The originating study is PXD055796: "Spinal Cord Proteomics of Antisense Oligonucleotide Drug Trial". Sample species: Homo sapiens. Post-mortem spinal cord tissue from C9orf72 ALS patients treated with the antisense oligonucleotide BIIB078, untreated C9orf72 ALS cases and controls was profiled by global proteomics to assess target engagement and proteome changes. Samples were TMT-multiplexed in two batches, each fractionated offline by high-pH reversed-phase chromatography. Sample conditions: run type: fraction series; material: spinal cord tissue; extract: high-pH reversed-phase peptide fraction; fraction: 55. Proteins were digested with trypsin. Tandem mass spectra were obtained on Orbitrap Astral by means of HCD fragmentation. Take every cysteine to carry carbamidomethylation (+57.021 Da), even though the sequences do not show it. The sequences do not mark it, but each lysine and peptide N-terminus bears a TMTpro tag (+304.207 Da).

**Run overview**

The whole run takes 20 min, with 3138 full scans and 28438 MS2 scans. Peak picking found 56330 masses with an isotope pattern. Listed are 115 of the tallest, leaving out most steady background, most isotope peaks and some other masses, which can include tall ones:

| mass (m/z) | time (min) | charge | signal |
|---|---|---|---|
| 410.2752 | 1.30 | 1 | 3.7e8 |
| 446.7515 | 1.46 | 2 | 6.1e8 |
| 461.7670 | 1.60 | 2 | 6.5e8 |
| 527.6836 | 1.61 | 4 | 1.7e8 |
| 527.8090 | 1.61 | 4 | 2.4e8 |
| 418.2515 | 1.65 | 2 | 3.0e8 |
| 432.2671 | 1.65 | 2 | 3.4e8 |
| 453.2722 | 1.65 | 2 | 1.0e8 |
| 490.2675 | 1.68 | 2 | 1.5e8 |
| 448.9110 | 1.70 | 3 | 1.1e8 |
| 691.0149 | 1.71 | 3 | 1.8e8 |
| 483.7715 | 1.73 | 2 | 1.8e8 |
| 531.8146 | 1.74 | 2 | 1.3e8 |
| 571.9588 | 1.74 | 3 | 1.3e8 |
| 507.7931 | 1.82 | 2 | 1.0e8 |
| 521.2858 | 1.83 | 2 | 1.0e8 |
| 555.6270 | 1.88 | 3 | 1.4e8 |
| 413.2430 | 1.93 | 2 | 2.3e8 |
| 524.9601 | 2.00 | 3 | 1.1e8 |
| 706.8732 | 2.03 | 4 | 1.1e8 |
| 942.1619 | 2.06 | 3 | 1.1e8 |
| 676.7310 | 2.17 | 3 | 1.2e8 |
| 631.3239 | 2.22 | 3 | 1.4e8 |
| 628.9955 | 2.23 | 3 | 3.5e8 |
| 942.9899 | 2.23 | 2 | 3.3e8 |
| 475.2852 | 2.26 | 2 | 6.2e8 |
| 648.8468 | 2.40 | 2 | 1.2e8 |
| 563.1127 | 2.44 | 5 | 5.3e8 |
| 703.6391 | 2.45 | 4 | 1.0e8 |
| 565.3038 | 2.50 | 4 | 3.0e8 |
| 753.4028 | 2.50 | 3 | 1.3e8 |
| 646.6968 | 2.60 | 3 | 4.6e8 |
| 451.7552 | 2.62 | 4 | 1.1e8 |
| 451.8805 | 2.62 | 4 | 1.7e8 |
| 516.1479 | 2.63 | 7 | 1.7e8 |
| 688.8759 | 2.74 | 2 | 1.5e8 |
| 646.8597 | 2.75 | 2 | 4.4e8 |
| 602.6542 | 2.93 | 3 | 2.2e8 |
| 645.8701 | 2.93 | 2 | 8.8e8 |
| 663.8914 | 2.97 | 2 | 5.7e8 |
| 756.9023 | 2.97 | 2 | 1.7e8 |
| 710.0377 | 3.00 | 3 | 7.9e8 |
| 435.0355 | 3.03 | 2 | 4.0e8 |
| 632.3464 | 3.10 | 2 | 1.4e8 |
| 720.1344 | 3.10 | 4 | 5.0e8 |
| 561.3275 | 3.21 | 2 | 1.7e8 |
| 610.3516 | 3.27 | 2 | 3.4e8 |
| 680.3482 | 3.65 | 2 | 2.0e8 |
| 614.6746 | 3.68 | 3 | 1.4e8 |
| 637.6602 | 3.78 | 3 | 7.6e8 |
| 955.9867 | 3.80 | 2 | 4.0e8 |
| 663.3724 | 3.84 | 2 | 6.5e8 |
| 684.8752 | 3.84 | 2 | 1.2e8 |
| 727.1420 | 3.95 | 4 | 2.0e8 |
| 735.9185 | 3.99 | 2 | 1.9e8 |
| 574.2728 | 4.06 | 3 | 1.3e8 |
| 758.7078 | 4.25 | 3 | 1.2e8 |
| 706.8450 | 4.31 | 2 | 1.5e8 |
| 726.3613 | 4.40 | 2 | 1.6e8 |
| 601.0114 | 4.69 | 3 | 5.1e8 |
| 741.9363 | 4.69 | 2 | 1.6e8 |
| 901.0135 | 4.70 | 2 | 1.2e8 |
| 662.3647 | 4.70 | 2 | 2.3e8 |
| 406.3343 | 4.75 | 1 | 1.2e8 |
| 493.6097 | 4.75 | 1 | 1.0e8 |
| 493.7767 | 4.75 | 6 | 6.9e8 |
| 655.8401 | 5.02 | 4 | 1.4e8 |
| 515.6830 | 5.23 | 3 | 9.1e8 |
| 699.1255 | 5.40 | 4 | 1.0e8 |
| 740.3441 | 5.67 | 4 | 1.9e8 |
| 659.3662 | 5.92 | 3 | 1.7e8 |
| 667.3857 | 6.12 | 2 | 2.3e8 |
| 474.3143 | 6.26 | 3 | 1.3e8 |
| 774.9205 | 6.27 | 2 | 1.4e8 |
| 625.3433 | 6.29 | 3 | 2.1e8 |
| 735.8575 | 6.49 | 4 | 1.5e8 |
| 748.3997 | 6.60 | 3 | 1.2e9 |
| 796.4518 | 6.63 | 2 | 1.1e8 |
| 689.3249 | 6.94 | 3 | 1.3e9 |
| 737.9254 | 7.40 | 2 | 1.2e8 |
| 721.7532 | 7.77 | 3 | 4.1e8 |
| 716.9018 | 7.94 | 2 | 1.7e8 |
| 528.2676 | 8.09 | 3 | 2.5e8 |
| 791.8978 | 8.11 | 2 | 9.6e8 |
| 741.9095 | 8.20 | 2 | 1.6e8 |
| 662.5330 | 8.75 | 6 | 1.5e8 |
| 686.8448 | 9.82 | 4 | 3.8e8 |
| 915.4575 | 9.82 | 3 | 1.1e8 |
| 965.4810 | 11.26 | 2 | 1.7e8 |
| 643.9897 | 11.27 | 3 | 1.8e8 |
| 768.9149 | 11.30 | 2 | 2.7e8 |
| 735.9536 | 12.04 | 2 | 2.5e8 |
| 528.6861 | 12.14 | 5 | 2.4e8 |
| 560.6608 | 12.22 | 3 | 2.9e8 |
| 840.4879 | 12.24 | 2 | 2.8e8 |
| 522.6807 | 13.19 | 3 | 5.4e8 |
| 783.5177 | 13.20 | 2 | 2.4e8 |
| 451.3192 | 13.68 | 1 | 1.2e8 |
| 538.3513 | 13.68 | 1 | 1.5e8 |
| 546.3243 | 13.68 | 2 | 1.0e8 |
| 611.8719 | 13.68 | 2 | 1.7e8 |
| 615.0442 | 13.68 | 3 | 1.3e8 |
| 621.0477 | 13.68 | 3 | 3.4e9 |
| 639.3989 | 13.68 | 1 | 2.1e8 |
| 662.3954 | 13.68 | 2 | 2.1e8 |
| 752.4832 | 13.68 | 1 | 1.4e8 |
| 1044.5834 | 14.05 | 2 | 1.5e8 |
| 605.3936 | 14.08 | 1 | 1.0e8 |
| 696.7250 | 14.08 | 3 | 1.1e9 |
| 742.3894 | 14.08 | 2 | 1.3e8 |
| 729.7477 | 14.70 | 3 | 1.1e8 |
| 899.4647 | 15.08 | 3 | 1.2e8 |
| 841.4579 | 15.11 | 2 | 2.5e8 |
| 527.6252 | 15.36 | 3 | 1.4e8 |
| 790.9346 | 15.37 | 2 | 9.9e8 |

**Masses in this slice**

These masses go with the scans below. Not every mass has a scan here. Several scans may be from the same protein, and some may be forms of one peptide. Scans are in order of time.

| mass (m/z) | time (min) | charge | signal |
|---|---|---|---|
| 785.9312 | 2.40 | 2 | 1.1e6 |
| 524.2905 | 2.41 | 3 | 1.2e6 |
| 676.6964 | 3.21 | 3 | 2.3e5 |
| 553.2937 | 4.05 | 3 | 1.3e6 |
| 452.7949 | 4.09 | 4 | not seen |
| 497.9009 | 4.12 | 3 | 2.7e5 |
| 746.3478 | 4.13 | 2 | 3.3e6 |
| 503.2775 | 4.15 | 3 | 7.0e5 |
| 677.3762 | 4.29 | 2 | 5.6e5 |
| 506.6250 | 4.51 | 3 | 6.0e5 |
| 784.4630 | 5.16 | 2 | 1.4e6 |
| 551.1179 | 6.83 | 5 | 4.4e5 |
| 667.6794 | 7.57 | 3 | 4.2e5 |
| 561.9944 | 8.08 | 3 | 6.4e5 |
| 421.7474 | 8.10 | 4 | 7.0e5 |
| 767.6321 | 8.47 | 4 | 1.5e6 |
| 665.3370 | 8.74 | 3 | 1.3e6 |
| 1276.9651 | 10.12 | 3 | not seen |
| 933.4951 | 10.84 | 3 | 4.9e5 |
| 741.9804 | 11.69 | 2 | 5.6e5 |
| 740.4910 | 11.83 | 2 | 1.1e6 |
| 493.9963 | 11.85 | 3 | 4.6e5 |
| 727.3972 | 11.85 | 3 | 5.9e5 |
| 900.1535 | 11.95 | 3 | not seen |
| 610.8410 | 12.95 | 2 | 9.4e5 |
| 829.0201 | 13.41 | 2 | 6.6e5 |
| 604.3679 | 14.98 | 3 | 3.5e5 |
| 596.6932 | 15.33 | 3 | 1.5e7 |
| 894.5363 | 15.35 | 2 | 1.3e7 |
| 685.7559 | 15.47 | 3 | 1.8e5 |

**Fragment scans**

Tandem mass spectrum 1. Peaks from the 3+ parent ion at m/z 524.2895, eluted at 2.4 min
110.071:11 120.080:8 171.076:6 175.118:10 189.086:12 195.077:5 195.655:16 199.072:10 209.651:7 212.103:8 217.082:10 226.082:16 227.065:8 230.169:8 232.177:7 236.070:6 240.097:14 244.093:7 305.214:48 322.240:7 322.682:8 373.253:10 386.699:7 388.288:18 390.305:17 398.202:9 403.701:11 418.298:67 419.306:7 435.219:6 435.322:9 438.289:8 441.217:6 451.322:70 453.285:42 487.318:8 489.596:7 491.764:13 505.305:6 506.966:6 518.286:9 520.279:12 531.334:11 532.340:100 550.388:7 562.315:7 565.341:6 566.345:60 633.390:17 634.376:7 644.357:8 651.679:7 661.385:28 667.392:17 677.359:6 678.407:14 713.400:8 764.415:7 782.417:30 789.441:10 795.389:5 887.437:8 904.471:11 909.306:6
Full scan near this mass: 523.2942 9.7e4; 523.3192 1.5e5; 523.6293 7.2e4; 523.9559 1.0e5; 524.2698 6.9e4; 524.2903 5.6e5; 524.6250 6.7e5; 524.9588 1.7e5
Annotated peaks: 451.322 = y1 | 566.345 = y2 | 667.392 = y3 | 782.417 = y4 | 418.298 = b1 | 532.340 = b2 | 661.385 = b3 | 789.441 = b4 | 904.471 = b5 | 764.415 = y4-H2O | 644.357 = b3-NH3 | 887.437 = b5-NH3 | 390.305 = a1 | 633.390 = a3 | 518.286 = precursor-H2O^3+ | 189.086 = internal DT-CO | 199.072 = internal DT-H2O | 217.082 = internal DT | 226.082 = internal NE-H2O | 244.093 = internal NE | 305.214 = intact tag
Possible sequences:
- LNEQDTDK | 99%
Source protein: Pleckstrin homology domain-containing family A member 6 (PLEKHA6, Q9Y2H5)

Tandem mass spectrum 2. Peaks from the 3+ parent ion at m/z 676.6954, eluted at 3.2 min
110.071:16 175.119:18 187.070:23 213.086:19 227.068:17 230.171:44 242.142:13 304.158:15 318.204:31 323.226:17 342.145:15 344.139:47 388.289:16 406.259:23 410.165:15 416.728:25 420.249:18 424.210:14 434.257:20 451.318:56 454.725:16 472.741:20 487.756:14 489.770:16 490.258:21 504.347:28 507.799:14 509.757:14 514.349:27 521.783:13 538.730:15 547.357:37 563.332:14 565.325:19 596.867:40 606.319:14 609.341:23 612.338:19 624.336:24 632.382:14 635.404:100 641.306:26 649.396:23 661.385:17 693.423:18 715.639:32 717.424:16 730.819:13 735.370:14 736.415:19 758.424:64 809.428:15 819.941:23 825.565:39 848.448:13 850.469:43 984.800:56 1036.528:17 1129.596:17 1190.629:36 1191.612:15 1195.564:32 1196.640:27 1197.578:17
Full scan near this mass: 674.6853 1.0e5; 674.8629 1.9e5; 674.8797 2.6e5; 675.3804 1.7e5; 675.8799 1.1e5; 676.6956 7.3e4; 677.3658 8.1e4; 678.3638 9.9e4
Annotated peaks: 451.318 = y1 | 635.404 = y3 | 318.204 = y3^2+ | 649.396 = b4 | 736.415 = b5 | 850.469 = b6 | 1036.528 = b8
Possible sequences:
- GISSSNEGVEEPSK | 90%
Source protein: CDKN2A-interacting protein (CDKN2AIP, Q9NXV6)

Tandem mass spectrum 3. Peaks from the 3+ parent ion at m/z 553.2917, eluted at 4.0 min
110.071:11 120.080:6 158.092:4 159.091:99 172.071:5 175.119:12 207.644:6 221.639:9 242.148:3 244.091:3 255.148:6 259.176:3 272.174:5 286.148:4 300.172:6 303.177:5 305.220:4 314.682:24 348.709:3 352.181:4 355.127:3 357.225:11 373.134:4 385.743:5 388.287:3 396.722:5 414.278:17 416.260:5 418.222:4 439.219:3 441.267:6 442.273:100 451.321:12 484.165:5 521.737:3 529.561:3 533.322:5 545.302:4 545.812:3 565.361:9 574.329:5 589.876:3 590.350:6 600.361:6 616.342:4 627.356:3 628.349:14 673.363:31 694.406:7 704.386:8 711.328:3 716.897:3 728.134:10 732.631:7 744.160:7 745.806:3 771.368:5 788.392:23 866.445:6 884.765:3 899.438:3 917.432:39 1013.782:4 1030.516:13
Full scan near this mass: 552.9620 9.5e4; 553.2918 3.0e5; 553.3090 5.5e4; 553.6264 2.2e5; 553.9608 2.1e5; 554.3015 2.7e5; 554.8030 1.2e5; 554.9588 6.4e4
Annotated peaks: 175.119 = y1 | 303.177 = y2 | 416.260 = y3 | 545.302 = y4 | 616.342 = y5 | 673.363 = y6 | 788.392 = y7 | 917.432 = y8 | 1030.516 = y9 | 442.273 = b1 | 221.639 = b1^2+ | 628.349 = b2 | 314.682 = b2^2+ | 158.092 = y1-NH3 | 286.148 = y2-NH3 | 771.368 = y7-NH3 | 414.278 = a1 | 600.361 = a2 | 242.148 = internal IQ | 244.091 = internal N(deam)GA | 272.174 = internal WL-CO | 300.172 = internal WL | 373.134 = internal EN(deam)GA | 110.071 = imm(H) | 159.091 = imm(W)
Possible sequences:
- HWLEN(deam)GAEIQR | 99%
Source protein: Aspartoacylase (ASPA, P45381)

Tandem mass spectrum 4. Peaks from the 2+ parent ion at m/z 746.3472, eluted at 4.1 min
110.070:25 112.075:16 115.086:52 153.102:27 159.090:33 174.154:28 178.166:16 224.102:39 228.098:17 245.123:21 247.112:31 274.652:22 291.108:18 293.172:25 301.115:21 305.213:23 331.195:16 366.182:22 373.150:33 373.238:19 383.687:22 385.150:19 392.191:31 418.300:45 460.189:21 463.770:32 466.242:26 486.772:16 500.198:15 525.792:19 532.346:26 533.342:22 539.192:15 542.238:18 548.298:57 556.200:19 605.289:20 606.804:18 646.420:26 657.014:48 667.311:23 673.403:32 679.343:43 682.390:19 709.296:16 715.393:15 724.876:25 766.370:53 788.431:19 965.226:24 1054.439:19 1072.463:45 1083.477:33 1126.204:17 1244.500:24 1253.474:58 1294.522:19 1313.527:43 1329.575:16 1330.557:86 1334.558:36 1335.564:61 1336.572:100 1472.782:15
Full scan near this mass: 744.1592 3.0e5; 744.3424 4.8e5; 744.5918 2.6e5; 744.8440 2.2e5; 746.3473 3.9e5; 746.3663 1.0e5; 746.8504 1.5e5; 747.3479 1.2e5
Annotated peaks: 466.242 = y4 | 1072.463 = y9 | 548.298 = b2 | 679.343 = b3 | 766.370 = b4 | 1083.477 = b7 | 245.123 = y2-NH3 | 392.191 = y3-NH3 | 709.296 = y6-NH3 | 1054.439 = y9-H2O | 305.213 = intact tag
Possible sequences:
- DQMSMEGFSR | 99%
Source protein: 1-phosphatidylinositol 4,5-bisphosphate phosphodiesterase beta-3 (PLCB3, Q01970)

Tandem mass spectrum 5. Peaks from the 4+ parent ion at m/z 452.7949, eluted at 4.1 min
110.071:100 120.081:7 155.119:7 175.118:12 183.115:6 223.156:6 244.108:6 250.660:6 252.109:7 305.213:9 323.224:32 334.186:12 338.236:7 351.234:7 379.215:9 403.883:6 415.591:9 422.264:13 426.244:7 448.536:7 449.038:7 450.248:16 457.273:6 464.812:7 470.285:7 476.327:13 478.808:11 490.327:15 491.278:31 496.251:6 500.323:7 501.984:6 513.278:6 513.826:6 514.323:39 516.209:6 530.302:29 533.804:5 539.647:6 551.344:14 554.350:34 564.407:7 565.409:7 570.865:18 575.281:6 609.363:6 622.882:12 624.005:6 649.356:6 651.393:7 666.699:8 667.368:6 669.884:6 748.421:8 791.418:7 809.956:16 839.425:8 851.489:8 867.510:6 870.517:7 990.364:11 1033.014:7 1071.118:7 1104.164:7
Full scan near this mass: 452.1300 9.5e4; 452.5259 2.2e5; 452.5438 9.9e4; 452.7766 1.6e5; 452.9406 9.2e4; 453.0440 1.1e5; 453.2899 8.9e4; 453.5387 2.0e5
Annotated peaks: no ion series assigned
Possible sequences: unknown

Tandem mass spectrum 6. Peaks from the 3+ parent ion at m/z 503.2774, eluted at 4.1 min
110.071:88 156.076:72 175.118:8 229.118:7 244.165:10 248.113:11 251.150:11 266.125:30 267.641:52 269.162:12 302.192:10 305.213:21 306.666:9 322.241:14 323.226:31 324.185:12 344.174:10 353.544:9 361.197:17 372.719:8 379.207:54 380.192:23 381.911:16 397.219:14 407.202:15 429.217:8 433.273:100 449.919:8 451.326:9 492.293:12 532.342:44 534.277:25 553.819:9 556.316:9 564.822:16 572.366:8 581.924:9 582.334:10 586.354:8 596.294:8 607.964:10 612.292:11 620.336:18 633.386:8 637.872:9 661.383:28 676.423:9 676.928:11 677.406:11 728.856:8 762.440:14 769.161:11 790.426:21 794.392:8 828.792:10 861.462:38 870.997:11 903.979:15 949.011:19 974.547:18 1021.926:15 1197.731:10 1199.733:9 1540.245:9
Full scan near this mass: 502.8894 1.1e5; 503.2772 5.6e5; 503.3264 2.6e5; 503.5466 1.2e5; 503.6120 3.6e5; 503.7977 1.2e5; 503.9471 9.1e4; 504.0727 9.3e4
Annotated peaks: 156.076 = y1 | 269.162 = y2 | 397.219 = y3 | 534.277 = y4 | 267.641 = y4^2+ | 324.185 = y5^2+ | 433.273 = b1 | 532.342 = b2 | 661.383 = b3 | 790.426 = b4 | 861.462 = b5 | 974.547 = b6 | 620.336 = b8^2+ | 251.150 = y2-H2O | 379.207 = y3-H2O | 380.192 = y3-NH3 | 633.386 = a3 | 229.118 = internal VE | 266.125 = internal HQ | 492.293 = internal LHQL | 110.071 = imm(H) | 305.213 = intact tag
Possible sequences:
- QVEEALHQLH | 99%
Source protein: 26S proteasome non-ATPase regulatory subunit 9 (PSMD9, O00233)

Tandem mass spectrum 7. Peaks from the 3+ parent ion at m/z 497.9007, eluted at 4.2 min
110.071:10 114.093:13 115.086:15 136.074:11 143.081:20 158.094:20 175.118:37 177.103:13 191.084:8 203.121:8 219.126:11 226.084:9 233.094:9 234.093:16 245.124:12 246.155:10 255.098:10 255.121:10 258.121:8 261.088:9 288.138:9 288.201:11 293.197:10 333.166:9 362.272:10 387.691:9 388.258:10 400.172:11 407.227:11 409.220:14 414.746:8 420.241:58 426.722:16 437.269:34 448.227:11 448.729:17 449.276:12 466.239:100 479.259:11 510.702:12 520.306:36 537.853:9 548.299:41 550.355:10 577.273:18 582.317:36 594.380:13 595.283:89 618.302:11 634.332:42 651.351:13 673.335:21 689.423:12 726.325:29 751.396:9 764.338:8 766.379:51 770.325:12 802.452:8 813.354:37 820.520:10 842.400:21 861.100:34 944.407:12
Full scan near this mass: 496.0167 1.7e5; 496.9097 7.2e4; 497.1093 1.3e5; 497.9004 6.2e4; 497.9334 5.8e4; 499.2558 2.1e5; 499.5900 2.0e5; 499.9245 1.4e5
Same neutral mass as scan 4, in a different charge state and at about the same time. Shared peaks include that scan's b2, b4 and y4.
Annotated peaks: 175.118 = y1 | 409.220 = y3 | 466.239 = y4 | 595.283 = y5 | 726.325 = y6 | 813.354 = y7 | 944.407 = y8 | 420.241 = b1 | 548.299 = b2 | 766.379 = b4 | 158.094 = y1-NH3 | 245.124 = y2-NH3 | 448.227 = y4-H2O | 577.273 = y5-H2O | 520.306 = a2 | 651.351 = a3 | 233.094 = internal ME-CO | 261.088 = internal ME
Possible sequences:
- DQMSMEGFSR | 99%
Source protein: 1-phosphatidylinositol 4,5-bisphosphate phosphodiesterase beta-3 (PLCB3, Q01970)

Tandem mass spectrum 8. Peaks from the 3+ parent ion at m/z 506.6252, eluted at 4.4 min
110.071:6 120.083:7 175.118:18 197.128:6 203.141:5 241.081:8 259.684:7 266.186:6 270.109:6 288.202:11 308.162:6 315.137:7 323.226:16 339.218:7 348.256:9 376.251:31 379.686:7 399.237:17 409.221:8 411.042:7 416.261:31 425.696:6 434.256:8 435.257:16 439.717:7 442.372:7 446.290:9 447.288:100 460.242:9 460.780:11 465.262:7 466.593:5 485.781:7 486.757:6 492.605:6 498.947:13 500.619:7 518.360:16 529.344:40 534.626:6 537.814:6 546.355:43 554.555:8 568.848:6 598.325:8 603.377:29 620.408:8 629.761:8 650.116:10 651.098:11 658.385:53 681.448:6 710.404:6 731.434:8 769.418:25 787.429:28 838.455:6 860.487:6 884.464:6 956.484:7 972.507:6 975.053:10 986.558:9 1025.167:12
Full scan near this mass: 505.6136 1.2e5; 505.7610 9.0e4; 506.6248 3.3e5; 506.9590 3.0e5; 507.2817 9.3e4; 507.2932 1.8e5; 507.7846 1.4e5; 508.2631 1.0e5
Annotated peaks: 175.118 = y1 | 288.202 = y2 | 416.261 = y3 | 529.344 = y4 | 658.385 = y5 | 787.429 = y6 | 972.507 = y8 | 486.757 = y8^2+ | 376.251 = b1 | 447.288 = b2 | 546.355 = b3 | 603.377 = b4 | 731.434 = b5 | 399.237 = y3-NH3 | 769.418 = y6-H2O | 348.256 = a1 | 518.360 = a3 | 500.619 = precursor-H2O^3+
Possible sequences:
- AAVGQEEIQLR | 99%
Source protein: Spectrin alpha chain, erythrocytic 1 (SPTA1, P02549)

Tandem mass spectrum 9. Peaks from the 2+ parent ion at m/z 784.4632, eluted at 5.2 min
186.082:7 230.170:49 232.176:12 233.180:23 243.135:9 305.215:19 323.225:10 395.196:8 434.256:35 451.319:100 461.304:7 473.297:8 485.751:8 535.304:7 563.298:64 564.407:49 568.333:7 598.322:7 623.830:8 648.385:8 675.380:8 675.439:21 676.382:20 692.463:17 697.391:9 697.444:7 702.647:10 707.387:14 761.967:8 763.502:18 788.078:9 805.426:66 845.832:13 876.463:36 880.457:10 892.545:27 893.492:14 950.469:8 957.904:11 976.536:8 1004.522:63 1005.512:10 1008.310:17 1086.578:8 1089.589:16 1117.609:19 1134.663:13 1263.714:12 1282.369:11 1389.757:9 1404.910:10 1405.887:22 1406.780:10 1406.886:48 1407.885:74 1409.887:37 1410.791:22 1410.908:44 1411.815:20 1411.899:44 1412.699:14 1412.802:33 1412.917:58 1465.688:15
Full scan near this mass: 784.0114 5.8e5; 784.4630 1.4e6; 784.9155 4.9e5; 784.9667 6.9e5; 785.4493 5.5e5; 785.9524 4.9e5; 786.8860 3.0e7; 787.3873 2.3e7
Annotated peaks: 451.319 = y1 | 564.407 = y2 | 692.463 = y3 | 763.502 = y4 | 892.545 = y5 | 1134.663 = y7 | 434.256 = b1 | 563.298 = b2 | 676.382 = b3 | 805.426 = b4 | 876.463 = b5 | 1004.522 = b6 | 1117.609 = b7 | 675.439 = y3-NH3 | 535.304 = a2 | 648.385 = a3 | 243.135 = internal EI | 305.215 = intact tag
Possible sequences:
- EEIEAQIK | 65%
- EELEAQLK | 30%
Source protein: 26S proteasome non-ATPase regulatory subunit 9 (PSMD9, O00233) (or a close relative)

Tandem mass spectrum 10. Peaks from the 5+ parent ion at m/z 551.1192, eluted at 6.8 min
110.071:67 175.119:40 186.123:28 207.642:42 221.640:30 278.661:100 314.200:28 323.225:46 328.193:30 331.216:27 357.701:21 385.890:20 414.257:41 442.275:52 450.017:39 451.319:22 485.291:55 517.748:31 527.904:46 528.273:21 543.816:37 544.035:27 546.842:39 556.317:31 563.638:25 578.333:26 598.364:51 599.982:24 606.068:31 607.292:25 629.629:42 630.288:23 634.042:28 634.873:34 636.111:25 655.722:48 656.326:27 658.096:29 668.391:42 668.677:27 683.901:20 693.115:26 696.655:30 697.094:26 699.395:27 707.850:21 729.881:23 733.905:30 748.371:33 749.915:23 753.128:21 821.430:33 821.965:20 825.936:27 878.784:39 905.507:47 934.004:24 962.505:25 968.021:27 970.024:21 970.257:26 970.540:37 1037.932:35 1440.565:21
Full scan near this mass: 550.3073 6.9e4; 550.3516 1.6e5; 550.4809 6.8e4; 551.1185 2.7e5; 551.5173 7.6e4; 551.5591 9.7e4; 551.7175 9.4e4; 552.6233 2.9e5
Annotated peaks: no ion series assigned
Possible sequences: no reliable match

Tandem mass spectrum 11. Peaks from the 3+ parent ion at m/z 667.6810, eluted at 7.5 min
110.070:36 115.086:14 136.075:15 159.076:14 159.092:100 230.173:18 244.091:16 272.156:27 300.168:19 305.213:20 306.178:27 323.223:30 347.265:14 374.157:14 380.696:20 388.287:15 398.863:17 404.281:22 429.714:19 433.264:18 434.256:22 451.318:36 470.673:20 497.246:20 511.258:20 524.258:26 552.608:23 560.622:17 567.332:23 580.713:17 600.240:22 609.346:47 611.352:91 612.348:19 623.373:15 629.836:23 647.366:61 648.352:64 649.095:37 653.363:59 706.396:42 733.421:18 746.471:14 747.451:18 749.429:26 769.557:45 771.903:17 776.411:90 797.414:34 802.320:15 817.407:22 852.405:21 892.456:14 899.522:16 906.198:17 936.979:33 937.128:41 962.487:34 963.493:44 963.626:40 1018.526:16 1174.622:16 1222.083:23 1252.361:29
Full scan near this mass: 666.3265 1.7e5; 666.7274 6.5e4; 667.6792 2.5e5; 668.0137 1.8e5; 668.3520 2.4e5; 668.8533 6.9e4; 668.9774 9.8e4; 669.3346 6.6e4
Annotated peaks: 451.318 = y1 | 611.352 = y2 | 306.178 = y2^2+ | 797.414 = y4 | 404.281 = b1 | 647.366 = b3 | 776.411 = b4 | 962.487 = b5 | 159.092 = imm(W) | 305.213 = intact tag
Possible sequences:
- VNEEWLEGECK | 99%
Source protein: Neutrophil cytosol factor 2 (NCF2, P19878)

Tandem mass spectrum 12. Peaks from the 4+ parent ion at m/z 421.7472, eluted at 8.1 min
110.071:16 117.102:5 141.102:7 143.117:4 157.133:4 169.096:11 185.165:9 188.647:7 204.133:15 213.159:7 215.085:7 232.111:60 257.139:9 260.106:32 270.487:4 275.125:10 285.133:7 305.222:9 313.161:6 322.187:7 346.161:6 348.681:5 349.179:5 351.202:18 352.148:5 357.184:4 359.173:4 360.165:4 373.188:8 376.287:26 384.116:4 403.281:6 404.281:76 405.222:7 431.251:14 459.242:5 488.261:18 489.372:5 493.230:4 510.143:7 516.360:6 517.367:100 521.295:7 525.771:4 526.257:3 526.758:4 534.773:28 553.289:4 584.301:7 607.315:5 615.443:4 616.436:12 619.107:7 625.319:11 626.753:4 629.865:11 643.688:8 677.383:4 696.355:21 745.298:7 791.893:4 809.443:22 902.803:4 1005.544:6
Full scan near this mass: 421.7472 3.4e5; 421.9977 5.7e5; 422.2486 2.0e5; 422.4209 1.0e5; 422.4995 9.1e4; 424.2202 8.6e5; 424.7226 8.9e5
Annotated peaks: 625.319 = y5 | 313.161 = y5^2+ | 696.355 = y6 | 348.681 = y6^2+ | 809.443 = y7 | 405.222 = y7^2+ | 270.487 = y7^3+ | 526.758 = y9^2+ | 404.281 = b1 | 517.367 = b2 | 376.287 = a1 | 489.372 = a2 | 357.184 = internal LEN | 110.071 = imm(H)
Possible sequences:
- VILENIASHEPR selected as M+2 | 95%
Source protein: Spectrin alpha chain, erythrocytic 1 (SPTA1, P02549)

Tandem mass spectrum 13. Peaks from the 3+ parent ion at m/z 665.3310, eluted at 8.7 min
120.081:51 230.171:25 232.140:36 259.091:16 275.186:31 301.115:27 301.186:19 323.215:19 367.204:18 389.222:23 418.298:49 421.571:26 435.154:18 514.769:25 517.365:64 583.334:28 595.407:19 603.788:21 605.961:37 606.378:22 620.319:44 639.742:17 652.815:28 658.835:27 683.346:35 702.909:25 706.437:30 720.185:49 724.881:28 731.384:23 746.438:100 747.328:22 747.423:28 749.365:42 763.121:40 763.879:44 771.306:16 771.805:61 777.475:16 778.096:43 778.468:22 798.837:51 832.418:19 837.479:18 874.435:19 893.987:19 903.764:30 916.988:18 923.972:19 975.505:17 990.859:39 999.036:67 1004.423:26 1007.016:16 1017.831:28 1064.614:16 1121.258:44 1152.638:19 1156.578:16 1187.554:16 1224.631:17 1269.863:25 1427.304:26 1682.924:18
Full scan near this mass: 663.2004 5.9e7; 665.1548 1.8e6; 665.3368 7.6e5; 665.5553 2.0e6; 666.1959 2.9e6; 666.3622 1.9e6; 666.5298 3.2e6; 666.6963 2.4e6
Annotated peaks: 232.140 = y2 | 747.328 = y7 | 1004.423 = y9 | 418.298 = b1 | 517.365 = b2 | 778.468 = b4 | 120.081 = imm(F)
Possible sequences:
- LVFNPDQEDLDGDGR | 90%
Source protein: Thrombospondin-2 (THBS2, P35442)

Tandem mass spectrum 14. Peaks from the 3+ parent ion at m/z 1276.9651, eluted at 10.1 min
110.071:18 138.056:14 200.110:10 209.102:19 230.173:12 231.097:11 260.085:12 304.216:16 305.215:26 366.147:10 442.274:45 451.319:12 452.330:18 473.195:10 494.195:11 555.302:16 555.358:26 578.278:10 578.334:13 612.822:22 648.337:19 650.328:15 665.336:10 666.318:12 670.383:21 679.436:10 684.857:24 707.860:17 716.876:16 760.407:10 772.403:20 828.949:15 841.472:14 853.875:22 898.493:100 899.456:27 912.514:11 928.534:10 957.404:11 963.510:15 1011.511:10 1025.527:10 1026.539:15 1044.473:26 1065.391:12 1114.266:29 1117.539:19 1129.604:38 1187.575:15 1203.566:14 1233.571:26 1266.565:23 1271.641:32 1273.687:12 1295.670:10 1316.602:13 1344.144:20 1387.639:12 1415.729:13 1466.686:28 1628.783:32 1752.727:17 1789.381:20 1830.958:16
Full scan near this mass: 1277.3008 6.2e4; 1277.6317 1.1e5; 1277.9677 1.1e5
Annotated peaks: 451.319 = y1 | 841.472 = y4 | 912.514 = y5 | 1187.575 = y7 | 1316.602 = y8 | 1387.639 = y9 | 1628.783 = y11 | 442.274 = b1 | 555.358 = b2 | 670.383 = b3 | 898.493 = b5 | 555.302 = b7^2+ | 707.860 = b10-NH3^2+ | 963.510 = b15-H2O^2+ | 110.071 = imm(H) | 305.215 = intact tag
Possible sequences:
- HIDIDPNNAHILDGNAADLQAECDAFENK | 90%
Source protein: Glucosamine-6-phosphate deaminase 2 (GNPDA2, Q8TDQ7)

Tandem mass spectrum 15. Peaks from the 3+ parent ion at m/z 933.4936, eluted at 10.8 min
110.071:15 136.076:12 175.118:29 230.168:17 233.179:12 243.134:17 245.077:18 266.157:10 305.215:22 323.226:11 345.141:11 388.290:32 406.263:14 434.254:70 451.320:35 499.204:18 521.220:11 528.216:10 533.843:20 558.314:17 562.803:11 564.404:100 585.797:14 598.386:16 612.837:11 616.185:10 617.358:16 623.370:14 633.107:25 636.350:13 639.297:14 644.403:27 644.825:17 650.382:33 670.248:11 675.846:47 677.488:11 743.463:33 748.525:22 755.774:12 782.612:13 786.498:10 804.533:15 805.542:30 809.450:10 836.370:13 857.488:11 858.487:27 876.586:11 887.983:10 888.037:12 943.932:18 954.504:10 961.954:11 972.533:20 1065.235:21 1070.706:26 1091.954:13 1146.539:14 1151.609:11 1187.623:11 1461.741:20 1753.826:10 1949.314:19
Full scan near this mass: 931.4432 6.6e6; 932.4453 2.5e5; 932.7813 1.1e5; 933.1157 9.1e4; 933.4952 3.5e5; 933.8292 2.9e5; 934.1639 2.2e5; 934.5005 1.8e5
Annotated peaks: 451.320 = y1 | 564.404 = y2 | 677.488 = y3 | 748.525 = y4 | 805.542 = y5 | 876.586 = y6 | 434.254 = b1 | 743.463 = b4 | 858.487 = b5 | 972.533 = b6 | 1187.623 = b8 | 406.263 = a1 | 136.076 = imm(Y) | 305.215 = intact tag
Possible sequences:
- EPIVDNTNYGADEEAAGALLK | 99%
Source protein: Spectrin alpha chain, erythrocytic 1 (SPTA1, P02549)

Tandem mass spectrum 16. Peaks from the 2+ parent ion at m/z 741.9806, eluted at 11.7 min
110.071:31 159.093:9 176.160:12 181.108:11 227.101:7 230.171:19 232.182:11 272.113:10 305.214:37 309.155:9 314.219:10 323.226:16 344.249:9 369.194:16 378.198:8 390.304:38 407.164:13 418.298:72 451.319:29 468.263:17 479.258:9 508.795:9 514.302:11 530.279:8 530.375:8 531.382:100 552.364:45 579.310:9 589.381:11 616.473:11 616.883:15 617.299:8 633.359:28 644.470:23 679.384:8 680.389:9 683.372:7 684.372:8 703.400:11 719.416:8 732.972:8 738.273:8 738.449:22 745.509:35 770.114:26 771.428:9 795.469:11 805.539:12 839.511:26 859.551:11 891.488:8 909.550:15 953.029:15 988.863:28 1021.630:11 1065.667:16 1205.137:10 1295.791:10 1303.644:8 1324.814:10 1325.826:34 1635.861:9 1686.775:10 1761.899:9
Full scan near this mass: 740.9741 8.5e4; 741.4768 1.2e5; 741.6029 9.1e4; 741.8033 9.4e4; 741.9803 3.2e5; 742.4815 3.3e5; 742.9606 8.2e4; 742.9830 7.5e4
Annotated peaks: 451.319 = y1 | 552.364 = y2 | 738.449 = y3 | 839.511 = y4 | 1065.667 = y6 | 418.298 = b1 | 531.382 = b2 | 644.470 = b3 | 745.509 = b4 | 390.304 = a1 | 616.473 = a3 | 732.972 = precursor-H2O^2+ | 514.302 = internal LITW | 159.093 = imm(W) | 305.214 = intact tag
Possible sequences:
- ILITWTK | 98%
Source protein: Hexokinase-1 (HK1, P19367)

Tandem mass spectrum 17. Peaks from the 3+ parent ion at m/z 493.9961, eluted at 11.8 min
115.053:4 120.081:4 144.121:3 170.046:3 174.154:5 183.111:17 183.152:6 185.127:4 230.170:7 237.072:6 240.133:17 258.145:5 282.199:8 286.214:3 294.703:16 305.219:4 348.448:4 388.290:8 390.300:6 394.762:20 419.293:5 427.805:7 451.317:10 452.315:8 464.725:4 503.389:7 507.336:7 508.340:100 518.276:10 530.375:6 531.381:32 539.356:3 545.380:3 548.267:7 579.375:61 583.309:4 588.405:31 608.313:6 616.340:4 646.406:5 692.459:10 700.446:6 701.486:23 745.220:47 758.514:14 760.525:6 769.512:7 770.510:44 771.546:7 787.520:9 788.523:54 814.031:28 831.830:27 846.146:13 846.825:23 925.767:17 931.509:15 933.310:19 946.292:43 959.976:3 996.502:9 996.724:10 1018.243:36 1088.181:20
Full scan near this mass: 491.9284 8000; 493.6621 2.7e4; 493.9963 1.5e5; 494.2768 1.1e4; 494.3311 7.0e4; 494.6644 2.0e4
Annotated peaks: 451.317 = y1 | 508.340 = y2 | 579.375 = y3 | 692.459 = y4 | 531.381 = b2 | 588.405 = b3 | 701.486 = b4 | 788.523 = b5 | 770.510 = b5-H2O | 390.300 = a1 | 503.389 = a2 | 760.525 = a5 | 240.133 = internal GLS-H2O | 258.145 = internal GLS
Possible sequences:
- LLGLSLAGK | 99%
Source protein: Lymphatic vessel endothelial hyaluronic acid receptor 1 (LYVE1, Q9Y5Y7)

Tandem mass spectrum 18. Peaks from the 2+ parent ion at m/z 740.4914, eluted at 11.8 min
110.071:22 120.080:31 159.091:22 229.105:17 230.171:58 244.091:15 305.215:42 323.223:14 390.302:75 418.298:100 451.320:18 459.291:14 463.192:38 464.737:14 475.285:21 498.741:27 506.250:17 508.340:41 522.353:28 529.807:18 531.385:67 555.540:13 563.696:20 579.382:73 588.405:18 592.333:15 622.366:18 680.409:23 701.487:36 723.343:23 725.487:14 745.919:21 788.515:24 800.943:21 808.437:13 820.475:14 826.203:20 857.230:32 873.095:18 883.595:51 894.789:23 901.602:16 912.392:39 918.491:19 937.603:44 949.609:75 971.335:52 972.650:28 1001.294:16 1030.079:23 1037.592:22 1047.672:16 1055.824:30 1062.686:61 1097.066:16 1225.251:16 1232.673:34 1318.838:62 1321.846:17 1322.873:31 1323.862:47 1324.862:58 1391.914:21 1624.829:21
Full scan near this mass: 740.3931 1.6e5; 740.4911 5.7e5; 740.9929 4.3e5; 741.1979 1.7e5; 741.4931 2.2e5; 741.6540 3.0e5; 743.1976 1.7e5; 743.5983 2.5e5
Same neutral mass as scan 17, at another charge and at about the same time. The peaks in common include scan 17's b2, b3, b4, b5, y1, y2 and y3.
Annotated peaks: 451.320 = y1 | 508.340 = y2 | 579.382 = y3 | 949.609 = y7 | 1062.686 = y8 | 418.298 = b1 | 531.385 = b2 | 588.405 = b3 | 701.487 = b4 | 788.515 = b5 | 901.602 = b6 | 972.650 = b7 | 883.595 = b6-H2O | 390.302 = a1 | 305.215 = intact tag
Possible sequences:
- LLGLSLAGK | 99%
Source protein: Lymphatic vessel endothelial hyaluronic acid receptor 1 (LYVE1, Q9Y5Y7)

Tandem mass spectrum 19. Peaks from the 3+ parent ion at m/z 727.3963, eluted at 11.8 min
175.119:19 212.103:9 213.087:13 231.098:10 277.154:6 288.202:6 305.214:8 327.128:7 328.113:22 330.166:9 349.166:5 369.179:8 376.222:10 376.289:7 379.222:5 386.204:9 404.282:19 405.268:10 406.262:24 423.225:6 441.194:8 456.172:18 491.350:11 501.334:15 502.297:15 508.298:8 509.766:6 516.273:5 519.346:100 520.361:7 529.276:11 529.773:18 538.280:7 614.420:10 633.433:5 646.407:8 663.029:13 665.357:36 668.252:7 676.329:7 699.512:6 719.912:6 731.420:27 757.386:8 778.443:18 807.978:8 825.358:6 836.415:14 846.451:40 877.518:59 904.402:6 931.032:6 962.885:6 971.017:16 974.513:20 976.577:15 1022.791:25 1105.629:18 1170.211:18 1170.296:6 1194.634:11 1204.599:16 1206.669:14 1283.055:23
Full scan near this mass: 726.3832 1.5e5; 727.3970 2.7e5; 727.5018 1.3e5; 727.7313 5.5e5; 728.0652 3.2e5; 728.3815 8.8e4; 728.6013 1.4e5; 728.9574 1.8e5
Annotated peaks: 175.119 = y1 | 502.297 = y4 | 665.357 = y5 | 778.443 = y6 | 877.518 = y7 | 976.577 = y8 | 1105.629 = y9 | 1206.669 = y10 | 406.262 = b1 | 519.346 = b2 | 731.420 = b4 | 846.451 = b5 | 974.513 = b6 | 1204.599 = b8 | 386.204 = y3-NH3 | 501.334 = b2-H2O | 491.350 = a2 | 213.087 = internal PD | 231.098 = internal TE | 277.154 = internal IY | 328.113 = internal PDD | 330.166 = internal TEV | 376.222 = internal VIY | 441.194 = internal LPDD | 456.172 = internal PDDQ | 305.214 = intact tag
Possible sequences:
- TLPDDQTEVVIYVVER | 99%
Source protein: Nucleoporin p54 (NUP54, Q7Z3B4)

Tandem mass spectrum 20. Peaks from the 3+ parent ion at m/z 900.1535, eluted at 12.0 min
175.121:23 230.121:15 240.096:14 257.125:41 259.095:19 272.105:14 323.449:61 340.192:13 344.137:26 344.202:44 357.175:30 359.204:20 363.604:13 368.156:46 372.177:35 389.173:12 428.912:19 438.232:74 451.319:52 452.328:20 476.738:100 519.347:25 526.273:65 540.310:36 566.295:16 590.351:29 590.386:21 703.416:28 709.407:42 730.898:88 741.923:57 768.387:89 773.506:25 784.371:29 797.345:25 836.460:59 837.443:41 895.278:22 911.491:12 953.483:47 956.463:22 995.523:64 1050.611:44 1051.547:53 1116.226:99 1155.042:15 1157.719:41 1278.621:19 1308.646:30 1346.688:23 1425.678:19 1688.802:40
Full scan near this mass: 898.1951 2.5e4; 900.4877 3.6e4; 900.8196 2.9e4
Annotated peaks: 451.319 = y1 | 709.407 = y3 | 1050.611 = y6 | 590.386 = b3 | 837.443 = b5 | 1051.547 = b7 | 1308.646 = b9
Possible sequences:
- SVVCSDVEQQVIVIEEEK | 90%
Source protein: Probable ATP-dependent RNA helicase DDX46 (DDX46, Q7L014)

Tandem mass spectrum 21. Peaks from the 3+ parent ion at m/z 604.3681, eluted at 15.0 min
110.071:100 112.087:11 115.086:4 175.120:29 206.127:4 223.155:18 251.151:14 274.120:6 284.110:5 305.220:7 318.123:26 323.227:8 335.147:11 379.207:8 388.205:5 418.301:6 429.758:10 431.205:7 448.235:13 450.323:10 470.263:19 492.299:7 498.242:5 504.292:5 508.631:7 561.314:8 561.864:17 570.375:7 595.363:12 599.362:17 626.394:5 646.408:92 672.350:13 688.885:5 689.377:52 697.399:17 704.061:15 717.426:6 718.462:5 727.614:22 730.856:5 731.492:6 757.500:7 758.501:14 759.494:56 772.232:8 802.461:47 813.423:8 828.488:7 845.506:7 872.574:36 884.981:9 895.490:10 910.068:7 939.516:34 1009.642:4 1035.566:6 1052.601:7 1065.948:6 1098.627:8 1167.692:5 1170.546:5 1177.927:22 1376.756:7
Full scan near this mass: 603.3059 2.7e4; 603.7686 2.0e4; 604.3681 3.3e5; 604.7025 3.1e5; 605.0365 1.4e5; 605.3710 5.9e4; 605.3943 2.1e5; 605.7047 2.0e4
Annotated peaks: 175.120 = y1 | 335.147 = y2 | 448.235 = y3 | 561.314 = y4 | 689.377 = y5 | 802.461 = y6 | 939.516 = y7 | 470.263 = y7^2+ | 1052.601 = y8 | 697.399 = y11^2+ | 418.301 = b1 | 646.408 = b3 | 759.494 = b4 | 872.574 = b5 | 1009.642 = b6 | 561.864 = b7^2+ | 318.123 = y2-NH3 | 431.205 = y3-NH3 | 672.350 = y5-NH3 | 1035.566 = y8-NH3 | 1376.756 = y11-NH3 | 688.885 = y11-NH3^2+ | 223.155 = internal LH-CO | 251.151 = internal LH | 274.120 = internal IC | 379.207 = internal HLQ | 110.071 = imm(H) | 112.087 = imm(R-NH3)
Possible sequences:
- LLDLLHLQLICR | 99%
Source protein: Spectrin alpha chain, erythrocytic 1 (SPTA1, P02549)

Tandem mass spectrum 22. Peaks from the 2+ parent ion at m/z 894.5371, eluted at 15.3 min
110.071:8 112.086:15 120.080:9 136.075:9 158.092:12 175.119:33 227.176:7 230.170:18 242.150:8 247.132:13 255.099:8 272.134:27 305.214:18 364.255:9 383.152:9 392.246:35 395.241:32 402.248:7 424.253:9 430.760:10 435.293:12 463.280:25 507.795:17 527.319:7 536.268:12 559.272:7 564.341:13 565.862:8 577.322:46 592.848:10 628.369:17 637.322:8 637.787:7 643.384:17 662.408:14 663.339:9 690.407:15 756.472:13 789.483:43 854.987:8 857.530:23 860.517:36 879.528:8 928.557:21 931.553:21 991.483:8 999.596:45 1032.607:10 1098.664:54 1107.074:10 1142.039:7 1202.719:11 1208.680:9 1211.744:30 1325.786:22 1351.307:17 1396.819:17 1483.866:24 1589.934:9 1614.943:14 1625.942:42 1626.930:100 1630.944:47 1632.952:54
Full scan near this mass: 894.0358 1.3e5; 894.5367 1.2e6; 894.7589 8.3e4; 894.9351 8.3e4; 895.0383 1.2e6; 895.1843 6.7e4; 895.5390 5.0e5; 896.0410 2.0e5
Annotated peaks: 175.119 = y1 | 402.248 = y3 | 643.384 = y6 | 756.472 = y7 | 857.530 = y8 | 928.557 = y9 | 999.596 = y10 | 1098.664 = y11 | 1211.744 = y12 | 1325.786 = y13 | 1396.819 = y14 | 392.246 = b1 | 463.280 = b2 | 577.322 = b3 | 690.407 = b4 | 789.483 = b5 | 860.517 = b6 | 931.553 = b7 | 1032.607 = b8 | 1202.719 = b10 | 158.092 = y1-NH3 | 272.134 = y2-NH3 | 364.255 = a1 | 435.293 = a2 | 227.176 = internal IL | 242.150 = internal VAA | 112.086 = imm(R-NH3) | 305.214 = intact tag
Possible sequences:
- SANLVAATLGAILNR | 99%
Source protein: Hexokinase-1 (HK1, P19367)

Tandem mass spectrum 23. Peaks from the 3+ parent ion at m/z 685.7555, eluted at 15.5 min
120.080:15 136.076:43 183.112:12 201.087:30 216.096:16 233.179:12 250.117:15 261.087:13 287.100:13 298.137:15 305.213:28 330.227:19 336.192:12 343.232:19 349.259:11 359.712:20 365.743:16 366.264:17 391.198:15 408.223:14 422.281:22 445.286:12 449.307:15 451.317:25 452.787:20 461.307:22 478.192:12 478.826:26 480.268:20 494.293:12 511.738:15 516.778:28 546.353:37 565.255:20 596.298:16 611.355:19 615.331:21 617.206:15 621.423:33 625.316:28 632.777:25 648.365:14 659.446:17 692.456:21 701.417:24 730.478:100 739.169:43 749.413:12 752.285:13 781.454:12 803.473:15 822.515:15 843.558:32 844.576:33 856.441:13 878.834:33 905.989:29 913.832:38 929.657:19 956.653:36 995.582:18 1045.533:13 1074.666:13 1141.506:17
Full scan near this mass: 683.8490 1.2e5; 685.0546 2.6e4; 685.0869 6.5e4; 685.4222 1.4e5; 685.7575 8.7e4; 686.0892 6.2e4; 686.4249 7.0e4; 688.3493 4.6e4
Annotated peaks: no ion series assigned
Possible sequences: no reliable match

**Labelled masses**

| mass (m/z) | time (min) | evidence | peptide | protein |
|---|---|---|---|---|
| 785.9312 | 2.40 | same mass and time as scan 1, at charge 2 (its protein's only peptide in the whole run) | LNEQDTDK | PLEKHA6 (rests on one peptide) |
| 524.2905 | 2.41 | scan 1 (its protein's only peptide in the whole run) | LNEQDTDK | PLEKHA6 (rests on one peptide) |
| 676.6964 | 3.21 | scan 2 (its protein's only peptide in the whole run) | GISSSNEGVEEPSK | CDKN2AIP (rests on one peptide) |
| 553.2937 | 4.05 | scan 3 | HWLEN(deam)GAEIQR | ASPA |
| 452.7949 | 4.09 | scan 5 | unknown | - |
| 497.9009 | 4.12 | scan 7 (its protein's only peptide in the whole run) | DQMSMEGFSR | PLCB3 (rests on one peptide) |
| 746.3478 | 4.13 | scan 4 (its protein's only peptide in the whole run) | DQMSMEGFSR | PLCB3 (rests on one peptide) |
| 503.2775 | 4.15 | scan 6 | QVEEALHQLH | PSMD9 |
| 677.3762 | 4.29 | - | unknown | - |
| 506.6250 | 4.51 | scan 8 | AAVGQEEIQLR | SPTA1 |
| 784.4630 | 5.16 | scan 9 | EEIEAQIK (I or L uncertain) | PSMD9 (or a close relative) |
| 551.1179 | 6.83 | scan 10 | unknown | - |
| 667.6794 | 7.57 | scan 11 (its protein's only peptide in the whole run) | VNEEWLEGECK | NCF2 (rests on one peptide) |
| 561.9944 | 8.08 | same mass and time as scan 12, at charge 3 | VILENIASHEPR selected as M+2 | SPTA1 |
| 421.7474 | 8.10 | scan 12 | VILENIASHEPR selected as M+2 | SPTA1 |
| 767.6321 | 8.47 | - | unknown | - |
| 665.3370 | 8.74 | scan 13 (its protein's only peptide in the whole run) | LVFNPDQEDLDGDGR | THBS2 (rests on one peptide) |
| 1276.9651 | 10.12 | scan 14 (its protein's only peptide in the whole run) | HIDIDPNNAHILDGNAADLQAECDAFENK | GNPDA2 (rests on one peptide) |
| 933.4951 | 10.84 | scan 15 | EPIVDNTNYGADEEAAGALLK | SPTA1 |
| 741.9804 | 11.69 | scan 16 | ILITWTK | HK1 |
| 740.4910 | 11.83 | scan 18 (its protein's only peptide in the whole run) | LLGLSLAGK | LYVE1 (rests on one peptide) |
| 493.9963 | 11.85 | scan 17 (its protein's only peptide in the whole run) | LLGLSLAGK | LYVE1 (rests on one peptide) |
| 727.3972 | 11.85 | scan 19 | TLPDDQTEVVIYVVER | NUP54 |
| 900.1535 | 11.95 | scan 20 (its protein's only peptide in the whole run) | SVVCSDVEQQVIVIEEEK | DDX46 (rests on one peptide) |
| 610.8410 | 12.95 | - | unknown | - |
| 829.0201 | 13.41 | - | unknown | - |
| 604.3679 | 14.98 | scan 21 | LLDLLHLQLICR | SPTA1 |
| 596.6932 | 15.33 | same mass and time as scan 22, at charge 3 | SANLVAATLGAILNR | HK1 |
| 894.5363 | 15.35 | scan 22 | SANLVAATLGAILNR | HK1 |
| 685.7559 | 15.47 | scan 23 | unknown | - |

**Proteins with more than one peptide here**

- Scans 6 and 9: 2 peptides of 26S proteasome non-ATPase regulatory subunit 9 (PSMD9, O00233). These scans cover residues 31-38 and 92-101 of its 223 residues. 1 of the peptides could also come from a close relative.
- Scans 8, 12, 15 and 21: 4 peptides of Spectrin alpha chain, erythrocytic 1 (SPTA1, P02549). These scans cover residues 789-800, 837-848, 919-939 and 1783-1793 of its 2419 residues.
- Scans 16 and 22: 2 peptides of Hexokinase-1 (HK1, P19367). These scans cover residues 167-173 and 382-396 of its 917 residues.